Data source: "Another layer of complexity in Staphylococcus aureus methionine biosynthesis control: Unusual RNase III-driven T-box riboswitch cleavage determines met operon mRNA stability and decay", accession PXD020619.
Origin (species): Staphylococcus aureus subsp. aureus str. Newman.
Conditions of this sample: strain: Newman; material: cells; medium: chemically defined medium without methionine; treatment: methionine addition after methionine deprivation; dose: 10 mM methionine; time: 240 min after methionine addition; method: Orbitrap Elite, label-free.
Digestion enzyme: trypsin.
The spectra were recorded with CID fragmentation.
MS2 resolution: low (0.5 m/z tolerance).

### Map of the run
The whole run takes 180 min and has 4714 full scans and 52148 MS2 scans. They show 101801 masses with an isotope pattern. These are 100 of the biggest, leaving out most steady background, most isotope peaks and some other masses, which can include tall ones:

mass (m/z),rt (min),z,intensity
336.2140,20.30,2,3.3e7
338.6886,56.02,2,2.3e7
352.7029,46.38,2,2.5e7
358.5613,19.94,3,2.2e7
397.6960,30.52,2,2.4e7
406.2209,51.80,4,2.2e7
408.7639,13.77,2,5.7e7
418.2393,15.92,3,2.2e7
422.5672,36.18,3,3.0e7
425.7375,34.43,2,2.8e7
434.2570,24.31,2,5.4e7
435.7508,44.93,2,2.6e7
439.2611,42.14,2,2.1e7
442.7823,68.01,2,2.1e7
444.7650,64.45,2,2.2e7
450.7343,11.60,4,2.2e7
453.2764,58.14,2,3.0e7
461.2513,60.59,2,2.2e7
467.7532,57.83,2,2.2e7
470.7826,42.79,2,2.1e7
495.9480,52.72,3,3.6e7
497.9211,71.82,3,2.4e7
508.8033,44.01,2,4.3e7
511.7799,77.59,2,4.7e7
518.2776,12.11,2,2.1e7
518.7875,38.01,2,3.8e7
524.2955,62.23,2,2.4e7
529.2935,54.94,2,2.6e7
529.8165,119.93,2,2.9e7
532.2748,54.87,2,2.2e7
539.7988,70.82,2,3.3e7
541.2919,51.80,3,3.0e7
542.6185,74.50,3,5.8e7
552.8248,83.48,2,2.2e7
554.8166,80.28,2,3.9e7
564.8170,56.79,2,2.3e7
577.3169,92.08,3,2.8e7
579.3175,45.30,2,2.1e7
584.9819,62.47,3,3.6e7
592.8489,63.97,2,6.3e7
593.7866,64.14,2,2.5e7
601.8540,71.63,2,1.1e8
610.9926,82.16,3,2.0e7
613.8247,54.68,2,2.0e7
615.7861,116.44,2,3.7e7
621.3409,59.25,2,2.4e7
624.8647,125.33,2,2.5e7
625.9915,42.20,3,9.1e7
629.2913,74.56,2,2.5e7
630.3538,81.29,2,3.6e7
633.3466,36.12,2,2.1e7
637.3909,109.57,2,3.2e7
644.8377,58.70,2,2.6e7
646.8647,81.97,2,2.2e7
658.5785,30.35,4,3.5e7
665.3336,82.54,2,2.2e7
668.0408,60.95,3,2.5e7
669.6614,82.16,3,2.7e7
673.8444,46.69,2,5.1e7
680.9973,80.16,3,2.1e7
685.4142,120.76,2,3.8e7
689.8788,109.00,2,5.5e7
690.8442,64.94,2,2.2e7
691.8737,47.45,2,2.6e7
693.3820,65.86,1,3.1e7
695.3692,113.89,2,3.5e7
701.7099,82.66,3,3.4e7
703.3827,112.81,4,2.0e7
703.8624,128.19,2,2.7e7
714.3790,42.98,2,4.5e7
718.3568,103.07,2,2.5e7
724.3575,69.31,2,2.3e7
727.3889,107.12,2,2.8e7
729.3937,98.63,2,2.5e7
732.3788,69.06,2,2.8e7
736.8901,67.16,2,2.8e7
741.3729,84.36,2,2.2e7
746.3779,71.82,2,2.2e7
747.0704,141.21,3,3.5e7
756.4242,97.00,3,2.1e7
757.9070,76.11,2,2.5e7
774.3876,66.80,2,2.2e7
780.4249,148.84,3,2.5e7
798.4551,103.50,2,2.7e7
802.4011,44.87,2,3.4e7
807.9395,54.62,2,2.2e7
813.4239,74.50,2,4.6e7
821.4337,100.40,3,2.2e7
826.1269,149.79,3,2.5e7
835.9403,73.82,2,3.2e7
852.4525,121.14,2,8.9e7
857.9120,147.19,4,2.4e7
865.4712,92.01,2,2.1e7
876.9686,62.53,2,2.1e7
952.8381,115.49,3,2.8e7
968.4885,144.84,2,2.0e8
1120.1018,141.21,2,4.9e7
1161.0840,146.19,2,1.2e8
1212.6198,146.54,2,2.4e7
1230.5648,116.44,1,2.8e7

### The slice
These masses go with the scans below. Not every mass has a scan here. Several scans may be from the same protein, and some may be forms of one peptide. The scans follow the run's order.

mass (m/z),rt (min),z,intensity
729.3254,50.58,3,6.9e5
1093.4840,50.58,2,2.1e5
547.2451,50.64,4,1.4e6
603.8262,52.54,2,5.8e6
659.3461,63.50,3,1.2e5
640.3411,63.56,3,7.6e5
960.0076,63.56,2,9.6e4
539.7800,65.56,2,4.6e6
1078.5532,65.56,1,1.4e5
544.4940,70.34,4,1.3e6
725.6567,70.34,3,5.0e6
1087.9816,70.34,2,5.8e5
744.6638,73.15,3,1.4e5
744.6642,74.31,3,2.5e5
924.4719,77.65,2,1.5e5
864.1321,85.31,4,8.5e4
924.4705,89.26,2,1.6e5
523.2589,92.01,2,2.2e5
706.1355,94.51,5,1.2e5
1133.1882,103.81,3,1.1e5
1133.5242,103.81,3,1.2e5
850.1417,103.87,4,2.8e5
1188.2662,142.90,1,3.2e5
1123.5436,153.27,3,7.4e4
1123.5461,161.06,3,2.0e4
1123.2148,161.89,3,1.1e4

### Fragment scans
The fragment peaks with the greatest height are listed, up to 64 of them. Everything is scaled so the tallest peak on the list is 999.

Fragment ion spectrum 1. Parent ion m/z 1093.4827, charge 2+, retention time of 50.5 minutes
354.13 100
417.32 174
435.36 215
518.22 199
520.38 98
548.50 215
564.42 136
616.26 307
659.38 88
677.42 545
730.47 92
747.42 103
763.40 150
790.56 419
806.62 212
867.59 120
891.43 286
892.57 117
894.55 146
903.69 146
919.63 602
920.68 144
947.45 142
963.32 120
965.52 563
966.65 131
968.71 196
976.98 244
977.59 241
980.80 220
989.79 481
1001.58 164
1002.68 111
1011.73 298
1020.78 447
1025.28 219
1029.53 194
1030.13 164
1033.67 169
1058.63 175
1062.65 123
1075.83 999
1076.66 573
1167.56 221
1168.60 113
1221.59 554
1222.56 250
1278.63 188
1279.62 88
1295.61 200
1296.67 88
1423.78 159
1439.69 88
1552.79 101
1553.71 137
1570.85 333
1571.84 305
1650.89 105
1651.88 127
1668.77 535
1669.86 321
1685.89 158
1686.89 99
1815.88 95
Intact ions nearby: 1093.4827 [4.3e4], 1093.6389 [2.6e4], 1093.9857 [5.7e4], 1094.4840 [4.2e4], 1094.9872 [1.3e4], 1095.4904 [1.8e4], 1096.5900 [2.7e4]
Ion assignments: 354.13 b3-H2O; 518.22 y4; 616.26 b5; 730.47 y6-NH3; 747.42 y6; 763.40 b6; 891.43 b7; 892.57 b7 isotope; 894.55 y7; 903.69 b15++; 947.45 y8-H2O; 965.52 y8; 966.65 y8 isotope; 976.98 b16++; 989.79 y16++; 1001.58 b8-H2O; 1002.68 b8-H2O isotope; 1020.78 b17++; 1025.28 y17++; 1167.56 y10; 1168.60 y10 isotope; 1221.59 b10; 1222.56 b10 isotope; 1278.63 y11-NH3; 1279.62 y11-NH3 isotope; 1295.61 y11; 1296.67 y11 isotope; 1423.78 y12; 1439.69 b12; 1552.79 y13-H2O; 1553.71 b13; 1570.85 y13; 1571.84 y13 isotope; 1668.77 b14; 1669.86 b14 isotope; 1685.89 y14; 1686.89 y14 isotope
What it could be:
  HAYEDFKQSDAFNDHFSK (99%)

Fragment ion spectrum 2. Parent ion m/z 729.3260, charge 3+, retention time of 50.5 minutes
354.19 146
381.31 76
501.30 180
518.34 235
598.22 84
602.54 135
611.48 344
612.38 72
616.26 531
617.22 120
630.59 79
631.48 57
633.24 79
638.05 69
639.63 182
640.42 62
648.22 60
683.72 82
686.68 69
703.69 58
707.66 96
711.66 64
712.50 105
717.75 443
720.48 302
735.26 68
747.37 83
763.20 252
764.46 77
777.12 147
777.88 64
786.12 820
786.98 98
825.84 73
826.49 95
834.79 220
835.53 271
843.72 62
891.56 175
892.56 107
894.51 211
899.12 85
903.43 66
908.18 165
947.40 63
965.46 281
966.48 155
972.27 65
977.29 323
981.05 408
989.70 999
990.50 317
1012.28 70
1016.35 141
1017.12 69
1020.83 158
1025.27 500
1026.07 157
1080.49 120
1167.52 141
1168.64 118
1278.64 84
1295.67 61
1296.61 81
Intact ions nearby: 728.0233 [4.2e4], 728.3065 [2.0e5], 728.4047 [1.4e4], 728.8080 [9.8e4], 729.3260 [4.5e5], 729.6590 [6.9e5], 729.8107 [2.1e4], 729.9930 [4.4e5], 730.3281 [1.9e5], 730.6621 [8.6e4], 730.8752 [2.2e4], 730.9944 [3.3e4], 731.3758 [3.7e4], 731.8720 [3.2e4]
Same neutral mass as scan 1, in a different charge state and at about the same time. Recurring here: that scan's y4, y6, y7, y8, y10, y11, y16++ and y17++.
Ion assignments: 354.19 b3-H2O; 381.31 y3; 501.30 b4; 518.34 y4; 598.22 b5-H2O; 611.48 b10++; 616.26 b5; 617.22 b5 isotope; 633.24 y5; 648.22 y11++; 683.72 y17+++; 712.50 y12++; 720.48 b12++; 747.37 y6; 777.12 y13-H2O++ or b13++; 786.12 y13++; 843.72 y14++; 891.56 b7; 892.56 b7 isotope; 894.51 y7; 899.12 y15-H2O++; 903.43 b15++; 908.18 y15++; 947.40 y8-H2O; 965.46 y8; 966.48 y8 isotope; 977.29 b16++; 989.70 y16++; 1020.83 b17++; 1025.27 y17++; 1080.49 y9; 1167.52 y10; 1168.64 y10 isotope; 1278.64 y11-NH3; 1295.67 y11
What it could be:
  HAYEDFKQSDAFNDHFSK (99%)

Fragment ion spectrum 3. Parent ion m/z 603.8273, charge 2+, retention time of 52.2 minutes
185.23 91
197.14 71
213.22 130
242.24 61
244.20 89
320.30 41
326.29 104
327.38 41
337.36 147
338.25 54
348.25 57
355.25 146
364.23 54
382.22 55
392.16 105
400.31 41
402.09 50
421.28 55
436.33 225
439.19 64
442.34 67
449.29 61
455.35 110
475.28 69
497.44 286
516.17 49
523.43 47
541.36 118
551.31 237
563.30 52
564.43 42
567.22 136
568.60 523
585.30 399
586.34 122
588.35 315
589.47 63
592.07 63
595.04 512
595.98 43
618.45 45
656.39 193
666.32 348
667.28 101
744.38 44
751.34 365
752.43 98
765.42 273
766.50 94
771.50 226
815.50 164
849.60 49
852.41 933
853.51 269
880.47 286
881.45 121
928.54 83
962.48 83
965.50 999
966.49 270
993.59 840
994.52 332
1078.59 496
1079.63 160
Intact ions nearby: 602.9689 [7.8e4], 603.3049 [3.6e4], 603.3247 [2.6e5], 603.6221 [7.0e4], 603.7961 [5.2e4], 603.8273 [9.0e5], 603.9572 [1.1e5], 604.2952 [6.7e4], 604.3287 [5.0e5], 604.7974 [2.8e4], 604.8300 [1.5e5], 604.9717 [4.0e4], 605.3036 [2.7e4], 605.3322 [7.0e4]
Ion assignments: 242.24 b2; 337.36 b3-H2O; 355.25 b3; 436.33 y3; 442.34 b4; 523.43 b5-H2O; 541.36 b5; 551.31 y4; 595.04 precursor-H2O++; 656.39 b6; 666.32 y5; 667.28 y5 isotope; 765.42 y6; 766.50 y6 isotope; 771.50 b7; 852.41 y7; 853.51 y7 isotope; 965.50 y8; 966.49 y8 isotope; 1078.59 y9; 1079.63 y9 isotope
What it could be:
  KLISVDDNFR (99%)

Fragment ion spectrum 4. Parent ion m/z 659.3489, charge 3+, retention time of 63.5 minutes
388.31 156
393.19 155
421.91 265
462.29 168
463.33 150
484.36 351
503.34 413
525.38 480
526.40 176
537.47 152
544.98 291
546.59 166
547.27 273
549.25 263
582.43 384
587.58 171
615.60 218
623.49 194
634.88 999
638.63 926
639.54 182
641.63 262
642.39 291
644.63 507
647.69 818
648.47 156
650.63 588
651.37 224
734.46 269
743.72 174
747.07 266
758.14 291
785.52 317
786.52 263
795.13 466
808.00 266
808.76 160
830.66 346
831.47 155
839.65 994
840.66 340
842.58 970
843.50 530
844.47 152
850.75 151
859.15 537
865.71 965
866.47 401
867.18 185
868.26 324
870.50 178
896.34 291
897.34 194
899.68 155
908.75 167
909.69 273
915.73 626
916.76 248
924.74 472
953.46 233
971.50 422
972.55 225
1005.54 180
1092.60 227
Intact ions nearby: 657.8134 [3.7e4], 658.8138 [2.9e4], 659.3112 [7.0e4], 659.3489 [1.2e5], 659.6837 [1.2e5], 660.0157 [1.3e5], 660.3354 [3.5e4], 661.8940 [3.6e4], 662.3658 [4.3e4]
Ion assignments: 388.31 y3; 421.91 y7++; 462.29 b3; 503.34 y8++; 525.38 y4; 526.40 y4 isotope; 582.43 y10++; 638.63 y5; 639.54 y5 isotope; 758.14 y13++; 785.52 y6; 795.13 b13++; 839.65 y14++; 842.58 y7; 843.50 y7 isotope; 859.15 b14++; 870.50 b7; 896.34 y15++; 915.73 b15++; 971.50 b8; 972.55 b8 isotope; 1005.54 y8
What it could be:
  [Carbamidomethyl]-KLYTSYGTYGFLHQIK (45%)
  K[Carbamidomethyl]LYTSYGTYGFLHQIK (20%)
The peaks do not settle the modification site.

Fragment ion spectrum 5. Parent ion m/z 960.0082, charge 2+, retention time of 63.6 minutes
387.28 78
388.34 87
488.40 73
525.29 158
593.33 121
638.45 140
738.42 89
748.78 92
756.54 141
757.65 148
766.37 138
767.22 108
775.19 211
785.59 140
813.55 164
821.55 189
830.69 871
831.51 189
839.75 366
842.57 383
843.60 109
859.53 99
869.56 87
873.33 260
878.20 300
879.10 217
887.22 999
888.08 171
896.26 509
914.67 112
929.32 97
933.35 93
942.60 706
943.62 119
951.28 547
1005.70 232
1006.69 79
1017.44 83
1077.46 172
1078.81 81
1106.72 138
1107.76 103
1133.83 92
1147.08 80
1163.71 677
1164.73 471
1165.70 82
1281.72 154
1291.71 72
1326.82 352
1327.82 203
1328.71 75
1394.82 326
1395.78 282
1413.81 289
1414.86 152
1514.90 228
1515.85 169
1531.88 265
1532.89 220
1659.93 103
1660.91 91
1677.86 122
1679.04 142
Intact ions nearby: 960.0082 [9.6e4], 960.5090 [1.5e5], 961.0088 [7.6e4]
Ion assignments: 387.28 b3-H2O; 388.34 y3 or b3-NH3; 488.40 b4-H2O; 525.29 y4; 593.33 b5; 638.45 y5; 738.42 b6-H2O; 756.54 b6; 785.59 y6; 813.55 b7; 830.69 b14++ or y14-H2O++; 839.75 y14++; 842.57 y7; 843.60 y7 isotope; 887.22 b15++ or y15-H2O++; 896.26 y15++; 914.67 b8; 951.28 precursor-H2O++; 1005.70 y8; 1006.69 y8 isotope; 1106.72 y9; 1107.76 y9 isotope; 1163.71 y10; 1164.73 y10 isotope; 1281.72 b11; 1326.82 y11; 1327.82 y11 isotope; 1394.82 b12; 1413.81 y12; 1414.86 y12 isotope; 1514.90 y13; 1515.85 y13 isotope; 1531.88 b13; 1532.89 b13 isotope; 1659.93 b14; 1677.86 y14; 1679.04 y14 isotope
What it could be:
  KLYTSYGTYGFLHQIK (99%)

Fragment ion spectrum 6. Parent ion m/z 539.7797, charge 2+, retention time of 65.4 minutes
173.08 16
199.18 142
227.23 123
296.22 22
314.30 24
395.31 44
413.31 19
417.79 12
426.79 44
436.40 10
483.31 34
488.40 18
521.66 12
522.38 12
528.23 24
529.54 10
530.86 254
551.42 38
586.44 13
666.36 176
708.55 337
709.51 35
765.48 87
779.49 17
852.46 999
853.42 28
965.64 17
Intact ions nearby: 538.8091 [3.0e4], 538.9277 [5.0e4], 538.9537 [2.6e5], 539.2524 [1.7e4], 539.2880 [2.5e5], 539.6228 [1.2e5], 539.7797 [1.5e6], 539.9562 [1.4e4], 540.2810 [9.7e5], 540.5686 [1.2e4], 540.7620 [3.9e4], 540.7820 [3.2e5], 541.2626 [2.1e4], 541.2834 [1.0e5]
Against scan 3, this peptide measures about 128.10 Da lighter. The peaks in common include scan 3's y4, y5, y6 and y7. Shifted by that mass: that scan's b3 to 227.23 (b2 here), b4 to 314.30 (b3 here), b5 to 413.31 (b4 here), b6 to 528.23 (b5 here).
Ion assignments: 199.18 a2; 227.23 b2; 296.22 b3-H2O; 314.30 b3; 395.31 b4-H2O; 413.31 b4; 426.79 y7++; 483.31 y8++; 528.23 b5; 530.86 precursor-H2O++; 551.42 y4; 666.36 y5; 765.48 y6; 852.46 y7; 853.42 y7 isotope
What it could be:
  LISVDDNFR (99%)

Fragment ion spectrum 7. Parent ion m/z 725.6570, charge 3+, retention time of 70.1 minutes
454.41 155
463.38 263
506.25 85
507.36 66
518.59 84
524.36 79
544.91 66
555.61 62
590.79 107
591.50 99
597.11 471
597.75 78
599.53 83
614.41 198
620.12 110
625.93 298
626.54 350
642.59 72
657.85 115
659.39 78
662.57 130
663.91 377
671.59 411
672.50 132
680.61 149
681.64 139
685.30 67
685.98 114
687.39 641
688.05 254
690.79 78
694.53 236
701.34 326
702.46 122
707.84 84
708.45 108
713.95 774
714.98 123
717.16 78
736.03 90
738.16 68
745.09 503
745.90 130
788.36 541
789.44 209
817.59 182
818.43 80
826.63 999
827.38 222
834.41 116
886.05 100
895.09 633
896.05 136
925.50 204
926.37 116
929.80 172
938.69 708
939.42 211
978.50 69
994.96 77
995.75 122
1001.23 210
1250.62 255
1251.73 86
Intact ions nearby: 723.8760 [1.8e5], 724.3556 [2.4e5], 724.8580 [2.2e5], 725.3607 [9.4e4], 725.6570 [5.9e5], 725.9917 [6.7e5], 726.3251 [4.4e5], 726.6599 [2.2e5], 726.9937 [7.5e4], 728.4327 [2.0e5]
Ion assignments: 463.38 y7++ or b13+++; 506.25 b5-H2O; 524.36 b5; 597.11 y15+++; 599.53 y10++; 614.41 y4; 625.93 b12++; 659.39 a6; 663.91 y17+++; 671.59 y12++; 685.30 b13-H2O++; 687.39 b6; 694.53 b13++; 701.34 y5; 702.46 y5 isotope; 736.03 y13-H2O++; 738.16 b14++; 745.09 y13++; 788.36 y6; 789.44 y6 isotope; 817.59 y14-H2O++; 826.63 y14++; 834.41 b7; 895.09 y15++; 925.50 y7; 926.37 y7 isotope; 938.69 y16++; 978.50 b9; 994.96 y17++; 1001.23 b18++; 1250.62 b12; 1251.73 b12 isotope
What it could be:
  DALSHYFGSSGQHSSYFER (99%)

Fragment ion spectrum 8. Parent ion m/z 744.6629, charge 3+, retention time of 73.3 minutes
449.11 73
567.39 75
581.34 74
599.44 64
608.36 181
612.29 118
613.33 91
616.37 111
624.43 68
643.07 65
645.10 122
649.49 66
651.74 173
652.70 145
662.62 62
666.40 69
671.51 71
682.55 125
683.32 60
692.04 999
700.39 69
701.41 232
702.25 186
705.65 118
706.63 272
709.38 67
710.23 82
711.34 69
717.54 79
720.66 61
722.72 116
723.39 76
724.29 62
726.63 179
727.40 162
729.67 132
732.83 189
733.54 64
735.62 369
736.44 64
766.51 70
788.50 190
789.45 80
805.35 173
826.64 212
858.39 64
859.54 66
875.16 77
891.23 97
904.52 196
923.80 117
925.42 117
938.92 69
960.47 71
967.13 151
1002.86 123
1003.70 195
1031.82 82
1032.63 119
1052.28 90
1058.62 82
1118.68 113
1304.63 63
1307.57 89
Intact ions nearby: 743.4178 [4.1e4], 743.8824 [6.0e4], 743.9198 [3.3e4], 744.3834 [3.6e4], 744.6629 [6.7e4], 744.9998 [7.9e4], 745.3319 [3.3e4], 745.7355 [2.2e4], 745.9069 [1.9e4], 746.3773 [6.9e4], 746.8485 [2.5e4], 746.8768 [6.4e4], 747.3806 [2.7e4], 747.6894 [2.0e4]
Relative to scan 7, this peptide measures about 57.02 Da heavier. Shared peaks include scan 7's y5, y6, y7, y10++, y12++ and y14++. Shifted by that mass, divided by the ion's charge: that scan's b5 to 581.34, b12 to 1307.57, b13++ to 722.72, b14++ to 766.51, y15++ to 923.80.
Ion assignments: 581.34 b5; 599.44 y10++; 643.07 y11++; 645.10 y16+++ or b12-H2O++; 671.51 y12++; 701.41 y5; 706.63 y18+++; 722.72 b13++; 766.51 b14++; 788.50 y6; 789.45 y6 isotope; 826.64 y14++; 891.23 b7 or b16++; 923.80 y15++; 925.42 y7; 967.13 y16++; 1307.57 b12
What it could be:
  DALSH[Carbamidomethyl]YFGSSGQHSSYFER (80%)
  [Carbamidomethyl]-DALSHYFGSSGQHSSYFER (5%)
The peaks do not settle the modification site.

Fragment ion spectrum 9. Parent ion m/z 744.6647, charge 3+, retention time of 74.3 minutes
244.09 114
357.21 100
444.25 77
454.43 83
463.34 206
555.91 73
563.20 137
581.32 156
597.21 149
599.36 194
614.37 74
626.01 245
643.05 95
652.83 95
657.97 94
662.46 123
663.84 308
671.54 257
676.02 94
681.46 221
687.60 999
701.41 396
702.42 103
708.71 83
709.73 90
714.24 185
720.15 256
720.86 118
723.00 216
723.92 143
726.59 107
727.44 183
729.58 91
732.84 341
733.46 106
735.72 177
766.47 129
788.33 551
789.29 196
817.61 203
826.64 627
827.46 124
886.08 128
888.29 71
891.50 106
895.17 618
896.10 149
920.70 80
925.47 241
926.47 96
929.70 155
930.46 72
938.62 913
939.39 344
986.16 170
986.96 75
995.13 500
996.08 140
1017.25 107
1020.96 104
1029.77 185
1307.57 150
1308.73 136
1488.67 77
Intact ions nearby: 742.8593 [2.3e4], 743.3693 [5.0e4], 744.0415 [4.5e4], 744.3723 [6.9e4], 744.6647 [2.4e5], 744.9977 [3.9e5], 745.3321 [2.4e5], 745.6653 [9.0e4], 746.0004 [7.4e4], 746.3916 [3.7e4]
Against scan 7, this peptide measures about 57.02 Da heavier. Recurring here: that scan's y7, y10++, y12++, y14++, y15++, y16++, y17++ and y17+++. Moved by the same mass, divided by the ion's charge: that scan's b5 to 581.32, b12 to 1307.57, b13++ to 723.00, b14++ to 766.47, b18++ to 1029.77.
Ion assignments: 244.09 b2; 357.21 b3; 444.25 b4; 463.34 y7++; 555.91 y9++; 563.20 b5-H2O; 581.32 b5; 597.21 y15+++ or y4-NH3; 599.36 y10++; 614.37 y4; 643.05 y11++; 662.46 y12-H2O++; 663.84 y17+++; 671.54 y12++; 687.60 y18+++; 701.41 y5; 702.42 y5 isotope; 723.00 b13++; 766.47 b14++; 788.33 y6; 789.29 y6 isotope; 817.61 y14-H2O++; 826.64 y14++; 886.08 y15-H2O++; 891.50 b7 or b16++; 895.17 y15++; 925.47 y7; 926.47 y7 isotope; 938.62 y16++; 986.16 y17-H2O++; 995.13 y17++; 1029.77 b18++; 1307.57 b12; 1308.73 b12 isotope; 1488.67 y13
What it could be:
  [Carbamidomethyl]-DALSHYFGSSGQHSSYFER (70%)

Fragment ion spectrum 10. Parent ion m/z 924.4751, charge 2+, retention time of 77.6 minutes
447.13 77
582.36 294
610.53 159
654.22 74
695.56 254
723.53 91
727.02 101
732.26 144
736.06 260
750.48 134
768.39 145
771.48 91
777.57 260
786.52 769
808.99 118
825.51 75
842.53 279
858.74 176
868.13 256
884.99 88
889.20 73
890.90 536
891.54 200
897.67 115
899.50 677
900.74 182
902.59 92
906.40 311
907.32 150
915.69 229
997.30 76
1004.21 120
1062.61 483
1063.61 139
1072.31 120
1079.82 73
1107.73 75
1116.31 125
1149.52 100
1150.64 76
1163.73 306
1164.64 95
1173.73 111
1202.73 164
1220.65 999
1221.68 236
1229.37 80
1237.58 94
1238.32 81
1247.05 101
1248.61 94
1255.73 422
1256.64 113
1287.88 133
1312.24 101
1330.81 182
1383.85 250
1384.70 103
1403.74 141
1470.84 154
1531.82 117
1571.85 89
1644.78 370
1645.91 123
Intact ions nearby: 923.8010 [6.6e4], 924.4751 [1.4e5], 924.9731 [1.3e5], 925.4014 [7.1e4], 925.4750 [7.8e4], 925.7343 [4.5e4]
Ion assignments: nothing assigned
What it could be: no peptide assigned

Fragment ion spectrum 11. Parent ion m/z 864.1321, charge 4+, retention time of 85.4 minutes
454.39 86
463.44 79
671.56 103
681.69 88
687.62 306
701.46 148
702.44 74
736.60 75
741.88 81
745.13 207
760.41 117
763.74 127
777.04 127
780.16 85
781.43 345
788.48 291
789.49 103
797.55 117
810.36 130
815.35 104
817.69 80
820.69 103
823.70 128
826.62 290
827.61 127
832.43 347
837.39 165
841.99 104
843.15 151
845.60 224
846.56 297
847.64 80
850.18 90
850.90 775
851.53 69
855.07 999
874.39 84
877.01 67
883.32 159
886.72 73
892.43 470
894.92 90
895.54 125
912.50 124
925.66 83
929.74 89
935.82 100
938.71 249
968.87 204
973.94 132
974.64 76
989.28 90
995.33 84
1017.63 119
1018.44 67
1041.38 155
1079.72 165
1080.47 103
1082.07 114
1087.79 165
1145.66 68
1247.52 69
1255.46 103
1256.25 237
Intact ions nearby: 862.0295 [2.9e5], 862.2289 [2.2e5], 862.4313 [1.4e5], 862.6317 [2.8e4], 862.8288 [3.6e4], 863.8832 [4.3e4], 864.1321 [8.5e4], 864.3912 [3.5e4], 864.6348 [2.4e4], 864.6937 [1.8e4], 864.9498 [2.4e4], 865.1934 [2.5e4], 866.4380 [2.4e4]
Ion assignments: 463.44 y7++; 687.62 y18+++; 701.46 y5; 702.44 y5 isotope; 781.43 b21+++; 788.48 y6; 789.49 y6 isotope; 832.43 b15++; 894.92 y15++; 938.71 y16++; 1041.38 y27+++
What it could be:
  QSDAFNDHFSKDALSHYFGSSGQHSSYFER via the M+2 peak (95%)

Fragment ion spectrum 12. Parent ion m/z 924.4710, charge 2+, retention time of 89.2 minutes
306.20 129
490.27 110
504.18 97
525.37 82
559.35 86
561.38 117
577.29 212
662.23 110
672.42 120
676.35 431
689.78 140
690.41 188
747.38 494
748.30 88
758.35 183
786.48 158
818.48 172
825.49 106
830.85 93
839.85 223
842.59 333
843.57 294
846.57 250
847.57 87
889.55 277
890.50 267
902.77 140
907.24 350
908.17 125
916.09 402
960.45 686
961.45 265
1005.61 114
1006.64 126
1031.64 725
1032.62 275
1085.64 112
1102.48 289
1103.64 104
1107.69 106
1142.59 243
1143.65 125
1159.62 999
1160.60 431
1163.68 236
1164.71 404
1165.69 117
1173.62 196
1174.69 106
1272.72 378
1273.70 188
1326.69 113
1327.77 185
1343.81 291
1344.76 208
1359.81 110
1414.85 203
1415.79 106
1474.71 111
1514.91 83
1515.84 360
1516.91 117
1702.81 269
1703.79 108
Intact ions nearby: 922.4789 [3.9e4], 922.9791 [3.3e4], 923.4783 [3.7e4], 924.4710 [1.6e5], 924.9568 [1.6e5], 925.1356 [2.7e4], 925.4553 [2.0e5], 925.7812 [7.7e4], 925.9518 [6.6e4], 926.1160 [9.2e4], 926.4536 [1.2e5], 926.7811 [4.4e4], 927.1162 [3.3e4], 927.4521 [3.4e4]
Ion assignments: 306.20 a2; 504.18 b4-H2O; 525.37 y4; 825.49 b7-H2O or y7-NH3; 842.59 y7; 1005.61 y8; 1006.64 b8; 1163.68 y10; 1326.69 y11; 1514.91 y13
What it could be:
  [Carbamidomethyl]-LYTSYGTYGFLHQIK (35%)

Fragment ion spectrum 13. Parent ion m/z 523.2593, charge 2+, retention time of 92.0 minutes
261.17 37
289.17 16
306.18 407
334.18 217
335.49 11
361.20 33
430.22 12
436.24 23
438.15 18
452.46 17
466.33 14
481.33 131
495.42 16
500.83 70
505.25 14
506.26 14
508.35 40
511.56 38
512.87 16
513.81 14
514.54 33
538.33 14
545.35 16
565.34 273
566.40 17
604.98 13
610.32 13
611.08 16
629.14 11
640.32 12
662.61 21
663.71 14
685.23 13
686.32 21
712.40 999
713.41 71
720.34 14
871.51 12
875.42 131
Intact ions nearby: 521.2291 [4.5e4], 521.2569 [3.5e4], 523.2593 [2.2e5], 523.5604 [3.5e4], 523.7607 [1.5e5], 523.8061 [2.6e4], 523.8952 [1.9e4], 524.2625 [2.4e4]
Ion assignments: 306.18 a2; 334.18 b2; 361.20 y3; 481.33 b3; 508.35 y4; 514.54 precursor-H2O++; 565.34 y5; 566.40 y5 isotope; 712.40 y6; 713.41 y6 isotope; 875.42 y7
What it could be:
  [Carbamidomethyl]-IYFGFADR (85%)

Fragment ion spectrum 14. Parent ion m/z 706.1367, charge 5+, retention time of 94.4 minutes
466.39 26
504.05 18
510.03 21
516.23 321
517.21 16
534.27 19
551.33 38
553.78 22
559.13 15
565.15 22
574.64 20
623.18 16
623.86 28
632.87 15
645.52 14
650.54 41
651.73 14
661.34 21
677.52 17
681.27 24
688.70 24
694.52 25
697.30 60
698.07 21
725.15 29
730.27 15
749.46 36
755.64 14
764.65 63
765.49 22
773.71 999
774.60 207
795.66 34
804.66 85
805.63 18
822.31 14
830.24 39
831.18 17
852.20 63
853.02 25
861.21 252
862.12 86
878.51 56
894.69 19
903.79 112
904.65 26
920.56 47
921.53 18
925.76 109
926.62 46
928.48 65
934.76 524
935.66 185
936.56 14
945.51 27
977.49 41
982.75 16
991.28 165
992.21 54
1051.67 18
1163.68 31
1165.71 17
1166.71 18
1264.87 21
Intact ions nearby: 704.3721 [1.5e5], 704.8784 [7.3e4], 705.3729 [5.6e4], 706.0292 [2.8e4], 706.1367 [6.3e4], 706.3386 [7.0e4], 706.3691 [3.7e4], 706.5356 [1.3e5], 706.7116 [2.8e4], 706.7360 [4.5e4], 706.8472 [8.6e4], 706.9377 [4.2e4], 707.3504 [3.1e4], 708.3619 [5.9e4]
Ion assignments: 773.71 y13++; 804.66 b13++; 861.21 b14++; 903.79 y15++; 934.76 b15++; 991.28 b16++
What it could be:
  EIGEFSEHHFYC[Carbamidomethyl]AIFIPSTEDHAYQLEKK via the M+1 peak (90%)

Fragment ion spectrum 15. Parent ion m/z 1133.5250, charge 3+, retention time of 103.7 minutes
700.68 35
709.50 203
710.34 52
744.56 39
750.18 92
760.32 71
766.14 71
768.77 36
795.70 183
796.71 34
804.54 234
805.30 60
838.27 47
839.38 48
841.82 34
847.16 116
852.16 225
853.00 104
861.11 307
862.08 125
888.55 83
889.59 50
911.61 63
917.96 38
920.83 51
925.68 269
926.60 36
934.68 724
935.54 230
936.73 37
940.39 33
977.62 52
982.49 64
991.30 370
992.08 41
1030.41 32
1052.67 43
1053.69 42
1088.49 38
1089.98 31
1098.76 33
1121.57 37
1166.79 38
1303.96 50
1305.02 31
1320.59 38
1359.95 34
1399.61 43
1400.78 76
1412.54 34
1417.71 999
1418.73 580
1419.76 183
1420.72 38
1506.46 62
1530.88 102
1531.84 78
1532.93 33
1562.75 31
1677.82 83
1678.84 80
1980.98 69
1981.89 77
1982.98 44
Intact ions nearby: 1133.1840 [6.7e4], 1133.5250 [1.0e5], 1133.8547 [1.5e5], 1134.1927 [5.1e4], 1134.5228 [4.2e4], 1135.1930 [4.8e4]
Ion assignments: 709.50 y12++; 750.18 b19-H2O+++; 766.14 y13++; 804.54 b13++; 839.38 y14++; 852.16 b14-H2O++; 861.11 b14++; 888.55 y7; 889.59 y7 isotope; 925.68 b15-H2O++; 934.68 b15++; 991.30 b16++; 1166.79 y19++; 1303.96 y21++; 1320.59 y11; 1399.61 y12-H2O; 1400.78 y12-NH3; 1417.71 y12; 1418.73 y12 isotope; 1530.88 y13; 1531.84 y13 isotope; 1677.82 y14; 1678.84 y14 isotope; 1980.98 b16; 1981.89 b16 isotope
What it could be:
  EIGEFSEHHFYC[Carbamidomethyl]AIFIPSTEDHAYQLEK via the M+1 peak (90%)

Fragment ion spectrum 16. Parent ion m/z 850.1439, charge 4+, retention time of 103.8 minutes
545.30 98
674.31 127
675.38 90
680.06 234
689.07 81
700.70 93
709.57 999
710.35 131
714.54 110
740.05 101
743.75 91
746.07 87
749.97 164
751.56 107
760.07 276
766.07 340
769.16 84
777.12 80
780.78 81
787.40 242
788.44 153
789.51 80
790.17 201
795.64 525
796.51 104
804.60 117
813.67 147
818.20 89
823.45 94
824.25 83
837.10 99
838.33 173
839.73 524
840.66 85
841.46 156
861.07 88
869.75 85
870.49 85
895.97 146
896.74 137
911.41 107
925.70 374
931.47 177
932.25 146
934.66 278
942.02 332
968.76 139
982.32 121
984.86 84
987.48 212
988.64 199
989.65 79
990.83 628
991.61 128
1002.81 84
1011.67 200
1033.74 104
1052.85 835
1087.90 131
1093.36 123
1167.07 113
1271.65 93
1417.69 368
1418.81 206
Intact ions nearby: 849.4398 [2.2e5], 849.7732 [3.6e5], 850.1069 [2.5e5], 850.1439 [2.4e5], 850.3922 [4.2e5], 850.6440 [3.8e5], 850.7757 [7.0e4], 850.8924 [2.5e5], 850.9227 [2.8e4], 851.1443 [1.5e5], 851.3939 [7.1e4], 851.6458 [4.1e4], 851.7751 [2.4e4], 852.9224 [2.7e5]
Ion assignments: 689.07 b11++; 709.57 y12++; 751.56 y6; 766.07 y13++; 804.60 b13++; 839.73 y14++; 861.07 b14++; 870.49 y7-H2O; 895.97 y15++; 911.41 b8-H2O; 925.70 b15-H2O++; 931.47 y16++; 934.66 b15++; 990.83 b16++ or y24+++; 1011.67 y17++; 1033.74 y25+++; 1052.85 y26+++; 1093.36 y18++; 1417.69 y12; 1418.81 y12 isotope
What it could be:
  EIGEFSEHHFYC[Carbamidomethyl]AIFIPSTEDHAYQLEK (99%)

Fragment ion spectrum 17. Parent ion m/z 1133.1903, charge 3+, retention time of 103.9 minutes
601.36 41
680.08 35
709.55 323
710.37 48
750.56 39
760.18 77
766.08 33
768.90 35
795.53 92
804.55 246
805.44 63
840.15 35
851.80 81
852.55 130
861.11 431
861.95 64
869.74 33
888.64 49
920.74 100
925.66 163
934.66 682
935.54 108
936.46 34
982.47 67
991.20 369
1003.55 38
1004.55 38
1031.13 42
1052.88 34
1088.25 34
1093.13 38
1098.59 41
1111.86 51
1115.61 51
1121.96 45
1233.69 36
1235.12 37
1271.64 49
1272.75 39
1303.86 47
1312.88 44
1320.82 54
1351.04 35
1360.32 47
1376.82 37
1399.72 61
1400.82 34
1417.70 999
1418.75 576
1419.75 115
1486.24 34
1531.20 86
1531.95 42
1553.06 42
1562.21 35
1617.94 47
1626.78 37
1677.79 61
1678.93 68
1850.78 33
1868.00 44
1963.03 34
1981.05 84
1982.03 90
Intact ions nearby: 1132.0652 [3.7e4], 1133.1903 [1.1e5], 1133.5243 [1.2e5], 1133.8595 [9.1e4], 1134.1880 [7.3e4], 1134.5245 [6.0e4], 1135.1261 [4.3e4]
Same neutral mass as scan 16, in a different charge state and at about the same time. The peaks in common include that scan's b13++, b14++, b15++, y12, y12++, y13++ and y18++.
Ion assignments: 709.55 y12++; 766.08 y13++; 768.90 b12++; 795.53 b13-H2O++; 804.55 b13++; 851.80 b14-H2O++; 861.11 b14++; 888.64 y7; 925.66 b15-H2O++; 934.66 b15++; 991.20 b16++; 1003.55 y8; 1093.13 y18++; 1115.61 y9-NH3; 1233.69 y10; 1235.12 y20++; 1320.82 y11; 1376.82 b11; 1399.72 y12-H2O; 1417.70 y12; 1418.75 y12 isotope; 1531.20 y13; 1677.79 y14; 1678.93 y14 isotope; 1868.00 b15; 1963.03 b16-H2O; 1981.05 b16; 1982.03 b16 isotope
What it could be:
  EIGEFSEHHFYC[Carbamidomethyl]AIFIPSTEDHAYQLEK (99%)

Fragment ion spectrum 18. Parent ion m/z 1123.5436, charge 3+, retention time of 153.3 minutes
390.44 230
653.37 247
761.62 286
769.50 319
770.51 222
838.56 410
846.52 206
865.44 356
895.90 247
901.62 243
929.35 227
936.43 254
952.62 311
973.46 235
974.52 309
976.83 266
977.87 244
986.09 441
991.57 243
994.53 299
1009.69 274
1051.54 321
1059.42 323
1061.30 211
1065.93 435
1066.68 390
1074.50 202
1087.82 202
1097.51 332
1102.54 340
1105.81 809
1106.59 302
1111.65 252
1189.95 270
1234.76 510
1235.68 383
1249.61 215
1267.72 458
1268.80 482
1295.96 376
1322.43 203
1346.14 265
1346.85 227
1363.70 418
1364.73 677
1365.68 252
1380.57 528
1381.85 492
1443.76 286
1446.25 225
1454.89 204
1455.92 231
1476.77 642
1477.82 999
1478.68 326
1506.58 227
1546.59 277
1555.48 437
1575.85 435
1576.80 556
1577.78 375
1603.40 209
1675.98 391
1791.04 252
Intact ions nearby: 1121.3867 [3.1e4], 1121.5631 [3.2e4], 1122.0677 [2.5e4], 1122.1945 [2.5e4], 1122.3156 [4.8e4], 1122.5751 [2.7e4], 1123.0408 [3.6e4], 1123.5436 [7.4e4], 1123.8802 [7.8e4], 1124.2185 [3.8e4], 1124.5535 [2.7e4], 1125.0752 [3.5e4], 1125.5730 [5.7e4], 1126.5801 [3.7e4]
Ion assignments: 761.62 y7; 901.62 b8-H2O; 936.43 b17-H2O++; 973.46 y9-H2O; 986.09 b18-H2O++; 991.57 y9; 1009.69 y27+++; 1051.54 b19++; 1189.95 b21++; 1249.61 y11-H2O; 1267.72 y11; 1346.14 y24++; 1380.57 y12; 1381.85 b25-H2O++; 1446.25 b26-H2O++; 1546.59 b28-H2O++; 1555.48 b28++
What it could be:
  IN[Deamidated]NPTHQLFQFSASDTSVIFEETDGETVLK (35%)
  INN[Deamidated]PTHQLFQFSASDTSVIFEETDGETVLK (35%)
  INNPTHQ[Deamidated]LFQFSASDTSVIFEETDGETVLK (10%)
  INNPTHQLFQ[Deamidated]FSASDTSVIFEETDGETVLK (5%)
The peaks do not settle the modification site.

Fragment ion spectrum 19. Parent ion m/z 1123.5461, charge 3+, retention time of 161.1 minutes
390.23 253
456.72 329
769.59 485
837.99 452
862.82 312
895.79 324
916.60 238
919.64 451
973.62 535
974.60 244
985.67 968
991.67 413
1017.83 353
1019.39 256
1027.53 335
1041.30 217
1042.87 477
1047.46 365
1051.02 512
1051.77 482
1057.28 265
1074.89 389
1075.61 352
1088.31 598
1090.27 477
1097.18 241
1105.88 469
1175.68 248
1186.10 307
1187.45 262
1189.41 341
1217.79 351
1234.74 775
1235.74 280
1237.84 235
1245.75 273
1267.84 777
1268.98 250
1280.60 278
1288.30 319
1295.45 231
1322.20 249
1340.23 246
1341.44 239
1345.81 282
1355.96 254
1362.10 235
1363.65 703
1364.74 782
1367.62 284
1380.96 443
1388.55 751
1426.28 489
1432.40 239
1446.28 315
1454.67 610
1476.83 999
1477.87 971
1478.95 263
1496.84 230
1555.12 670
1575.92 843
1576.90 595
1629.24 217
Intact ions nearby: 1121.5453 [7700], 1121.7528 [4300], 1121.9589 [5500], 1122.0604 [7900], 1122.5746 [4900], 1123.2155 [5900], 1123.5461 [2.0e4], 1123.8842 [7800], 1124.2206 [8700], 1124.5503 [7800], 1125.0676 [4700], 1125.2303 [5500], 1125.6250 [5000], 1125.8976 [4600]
Ion assignments: 862.82 y8; 919.64 b8; 991.67 y9; 1088.31 y20++; 1267.84 y11; 1268.98 y11 isotope; 1362.10 b24++; 1380.96 y12; 1496.84 b27-H2O++
What it could be:
  IN[Deamidated]NPTHQLFQFSASDTSVIFEETDGETVLK (35%)
  INN[Deamidated]PTHQLFQFSASDTSVIFEETDGETVLK (30%)
  INNPTHQ[Deamidated]LFQFSASDTSVIFEETDGETVLK (10%)
The peaks do not settle the modification site.

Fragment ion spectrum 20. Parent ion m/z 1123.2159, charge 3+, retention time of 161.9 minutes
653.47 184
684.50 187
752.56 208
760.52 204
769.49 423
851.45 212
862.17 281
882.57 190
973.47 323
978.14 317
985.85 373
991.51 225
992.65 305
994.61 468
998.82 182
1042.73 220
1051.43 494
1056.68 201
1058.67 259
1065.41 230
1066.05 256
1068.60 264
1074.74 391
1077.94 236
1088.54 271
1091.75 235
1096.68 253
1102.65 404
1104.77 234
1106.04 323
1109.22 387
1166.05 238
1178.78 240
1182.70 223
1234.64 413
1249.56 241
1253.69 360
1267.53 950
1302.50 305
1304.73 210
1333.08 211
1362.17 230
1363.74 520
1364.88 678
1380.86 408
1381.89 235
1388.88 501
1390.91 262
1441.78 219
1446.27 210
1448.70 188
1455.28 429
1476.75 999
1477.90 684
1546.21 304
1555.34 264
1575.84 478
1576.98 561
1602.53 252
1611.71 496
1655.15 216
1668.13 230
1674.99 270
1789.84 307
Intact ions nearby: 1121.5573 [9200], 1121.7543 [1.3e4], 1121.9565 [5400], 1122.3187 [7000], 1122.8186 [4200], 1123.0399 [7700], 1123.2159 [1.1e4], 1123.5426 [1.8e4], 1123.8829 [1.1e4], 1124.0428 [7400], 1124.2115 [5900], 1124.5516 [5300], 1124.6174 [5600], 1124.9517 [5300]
Ion assignments: 991.51 y9; 994.61 b18++; 1051.43 b19++; 1065.41 b9; 1249.56 y11-H2O; 1253.69 b22++; 1267.53 y11; 1380.86 y12; 1381.89 y12 isotope; 1602.53 b29-H2O++; 1611.71 b29++
What it could be:
  INNPTHQLFQFSASDTSVIFEETDGETVLK (60%)

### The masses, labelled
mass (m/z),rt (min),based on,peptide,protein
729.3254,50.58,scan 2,HAYEDFKQSDAFNDHFSK,traP
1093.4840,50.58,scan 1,HAYEDFKQSDAFNDHFSK,traP
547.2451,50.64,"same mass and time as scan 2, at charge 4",HAYEDFKQSDAFNDHFSK,traP
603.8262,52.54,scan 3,KLISVDDNFR,traP
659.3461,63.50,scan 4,[Carbamidomethyl]-KLYTSYGTYGFLHQIK (only a guess),"traP, if the peptide is right"
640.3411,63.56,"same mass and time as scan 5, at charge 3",KLYTSYGTYGFLHQIK,traP
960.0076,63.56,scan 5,KLYTSYGTYGFLHQIK,traP
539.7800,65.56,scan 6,LISVDDNFR,traP
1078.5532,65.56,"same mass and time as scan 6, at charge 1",LISVDDNFR,traP
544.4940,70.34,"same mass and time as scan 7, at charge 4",DALSHYFGSSGQHSSYFER,traP
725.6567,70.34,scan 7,DALSHYFGSSGQHSSYFER,traP
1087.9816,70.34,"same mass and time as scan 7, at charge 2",DALSHYFGSSGQHSSYFER,traP
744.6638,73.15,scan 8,DALSH[Carbamidomethyl]YFGSSGQHSSYFER (site uncertain),traP
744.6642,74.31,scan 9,[Carbamidomethyl]-DALSHYFGSSGQHSSYFER (uncertain),"traP, if the peptide is right"
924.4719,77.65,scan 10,unlabelled,-
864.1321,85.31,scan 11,QSDAFNDHFSKDALSHYFGSSGQHSSYFER via the M+2 peak,traP
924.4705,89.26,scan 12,[Carbamidomethyl]-LYTSYGTYGFLHQIK (only a guess),"traP, if the peptide is right"
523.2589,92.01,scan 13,[Carbamidomethyl]-IYFGFADR,traP
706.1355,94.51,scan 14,EIGEFSEHHFYC[Carbamidomethyl]AIFIPSTEDHAYQLEKK via the M+1 peak,traP
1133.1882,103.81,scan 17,EIGEFSEHHFYC[Carbamidomethyl]AIFIPSTEDHAYQLEK,traP
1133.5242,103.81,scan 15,EIGEFSEHHFYC[Carbamidomethyl]AIFIPSTEDHAYQLEK via the M+1 peak,traP
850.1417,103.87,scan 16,EIGEFSEHHFYC[Carbamidomethyl]AIFIPSTEDHAYQLEK,traP
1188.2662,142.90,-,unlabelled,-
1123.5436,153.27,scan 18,IN[Deamidated]NPTHQLFQFSASDTSVIFEETDGETVLK (site uncertain),traP
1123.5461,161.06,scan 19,IN[Deamidated]NPTHQLFQFSASDTSVIFEETDGETVLK (only a guess),"traP, if the peptide is right"
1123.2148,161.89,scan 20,INNPTHQLFQFSASDTSVIFEETDGETVLK (uncertain),"traP, if the peptide is right"

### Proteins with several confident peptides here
- Scans 1, 2, 3, 5, 6, 7, 8, 11, 13, 14, 15, 16, 17 and 18: 10 peptides of Signal transduction protein TRAP (traP, Q7A2Q4). These scans cover residues 3-48, 58-95 and 116-160 of its 167 residues. Scans 4, 9, 12, 19 and 20 may belong here too.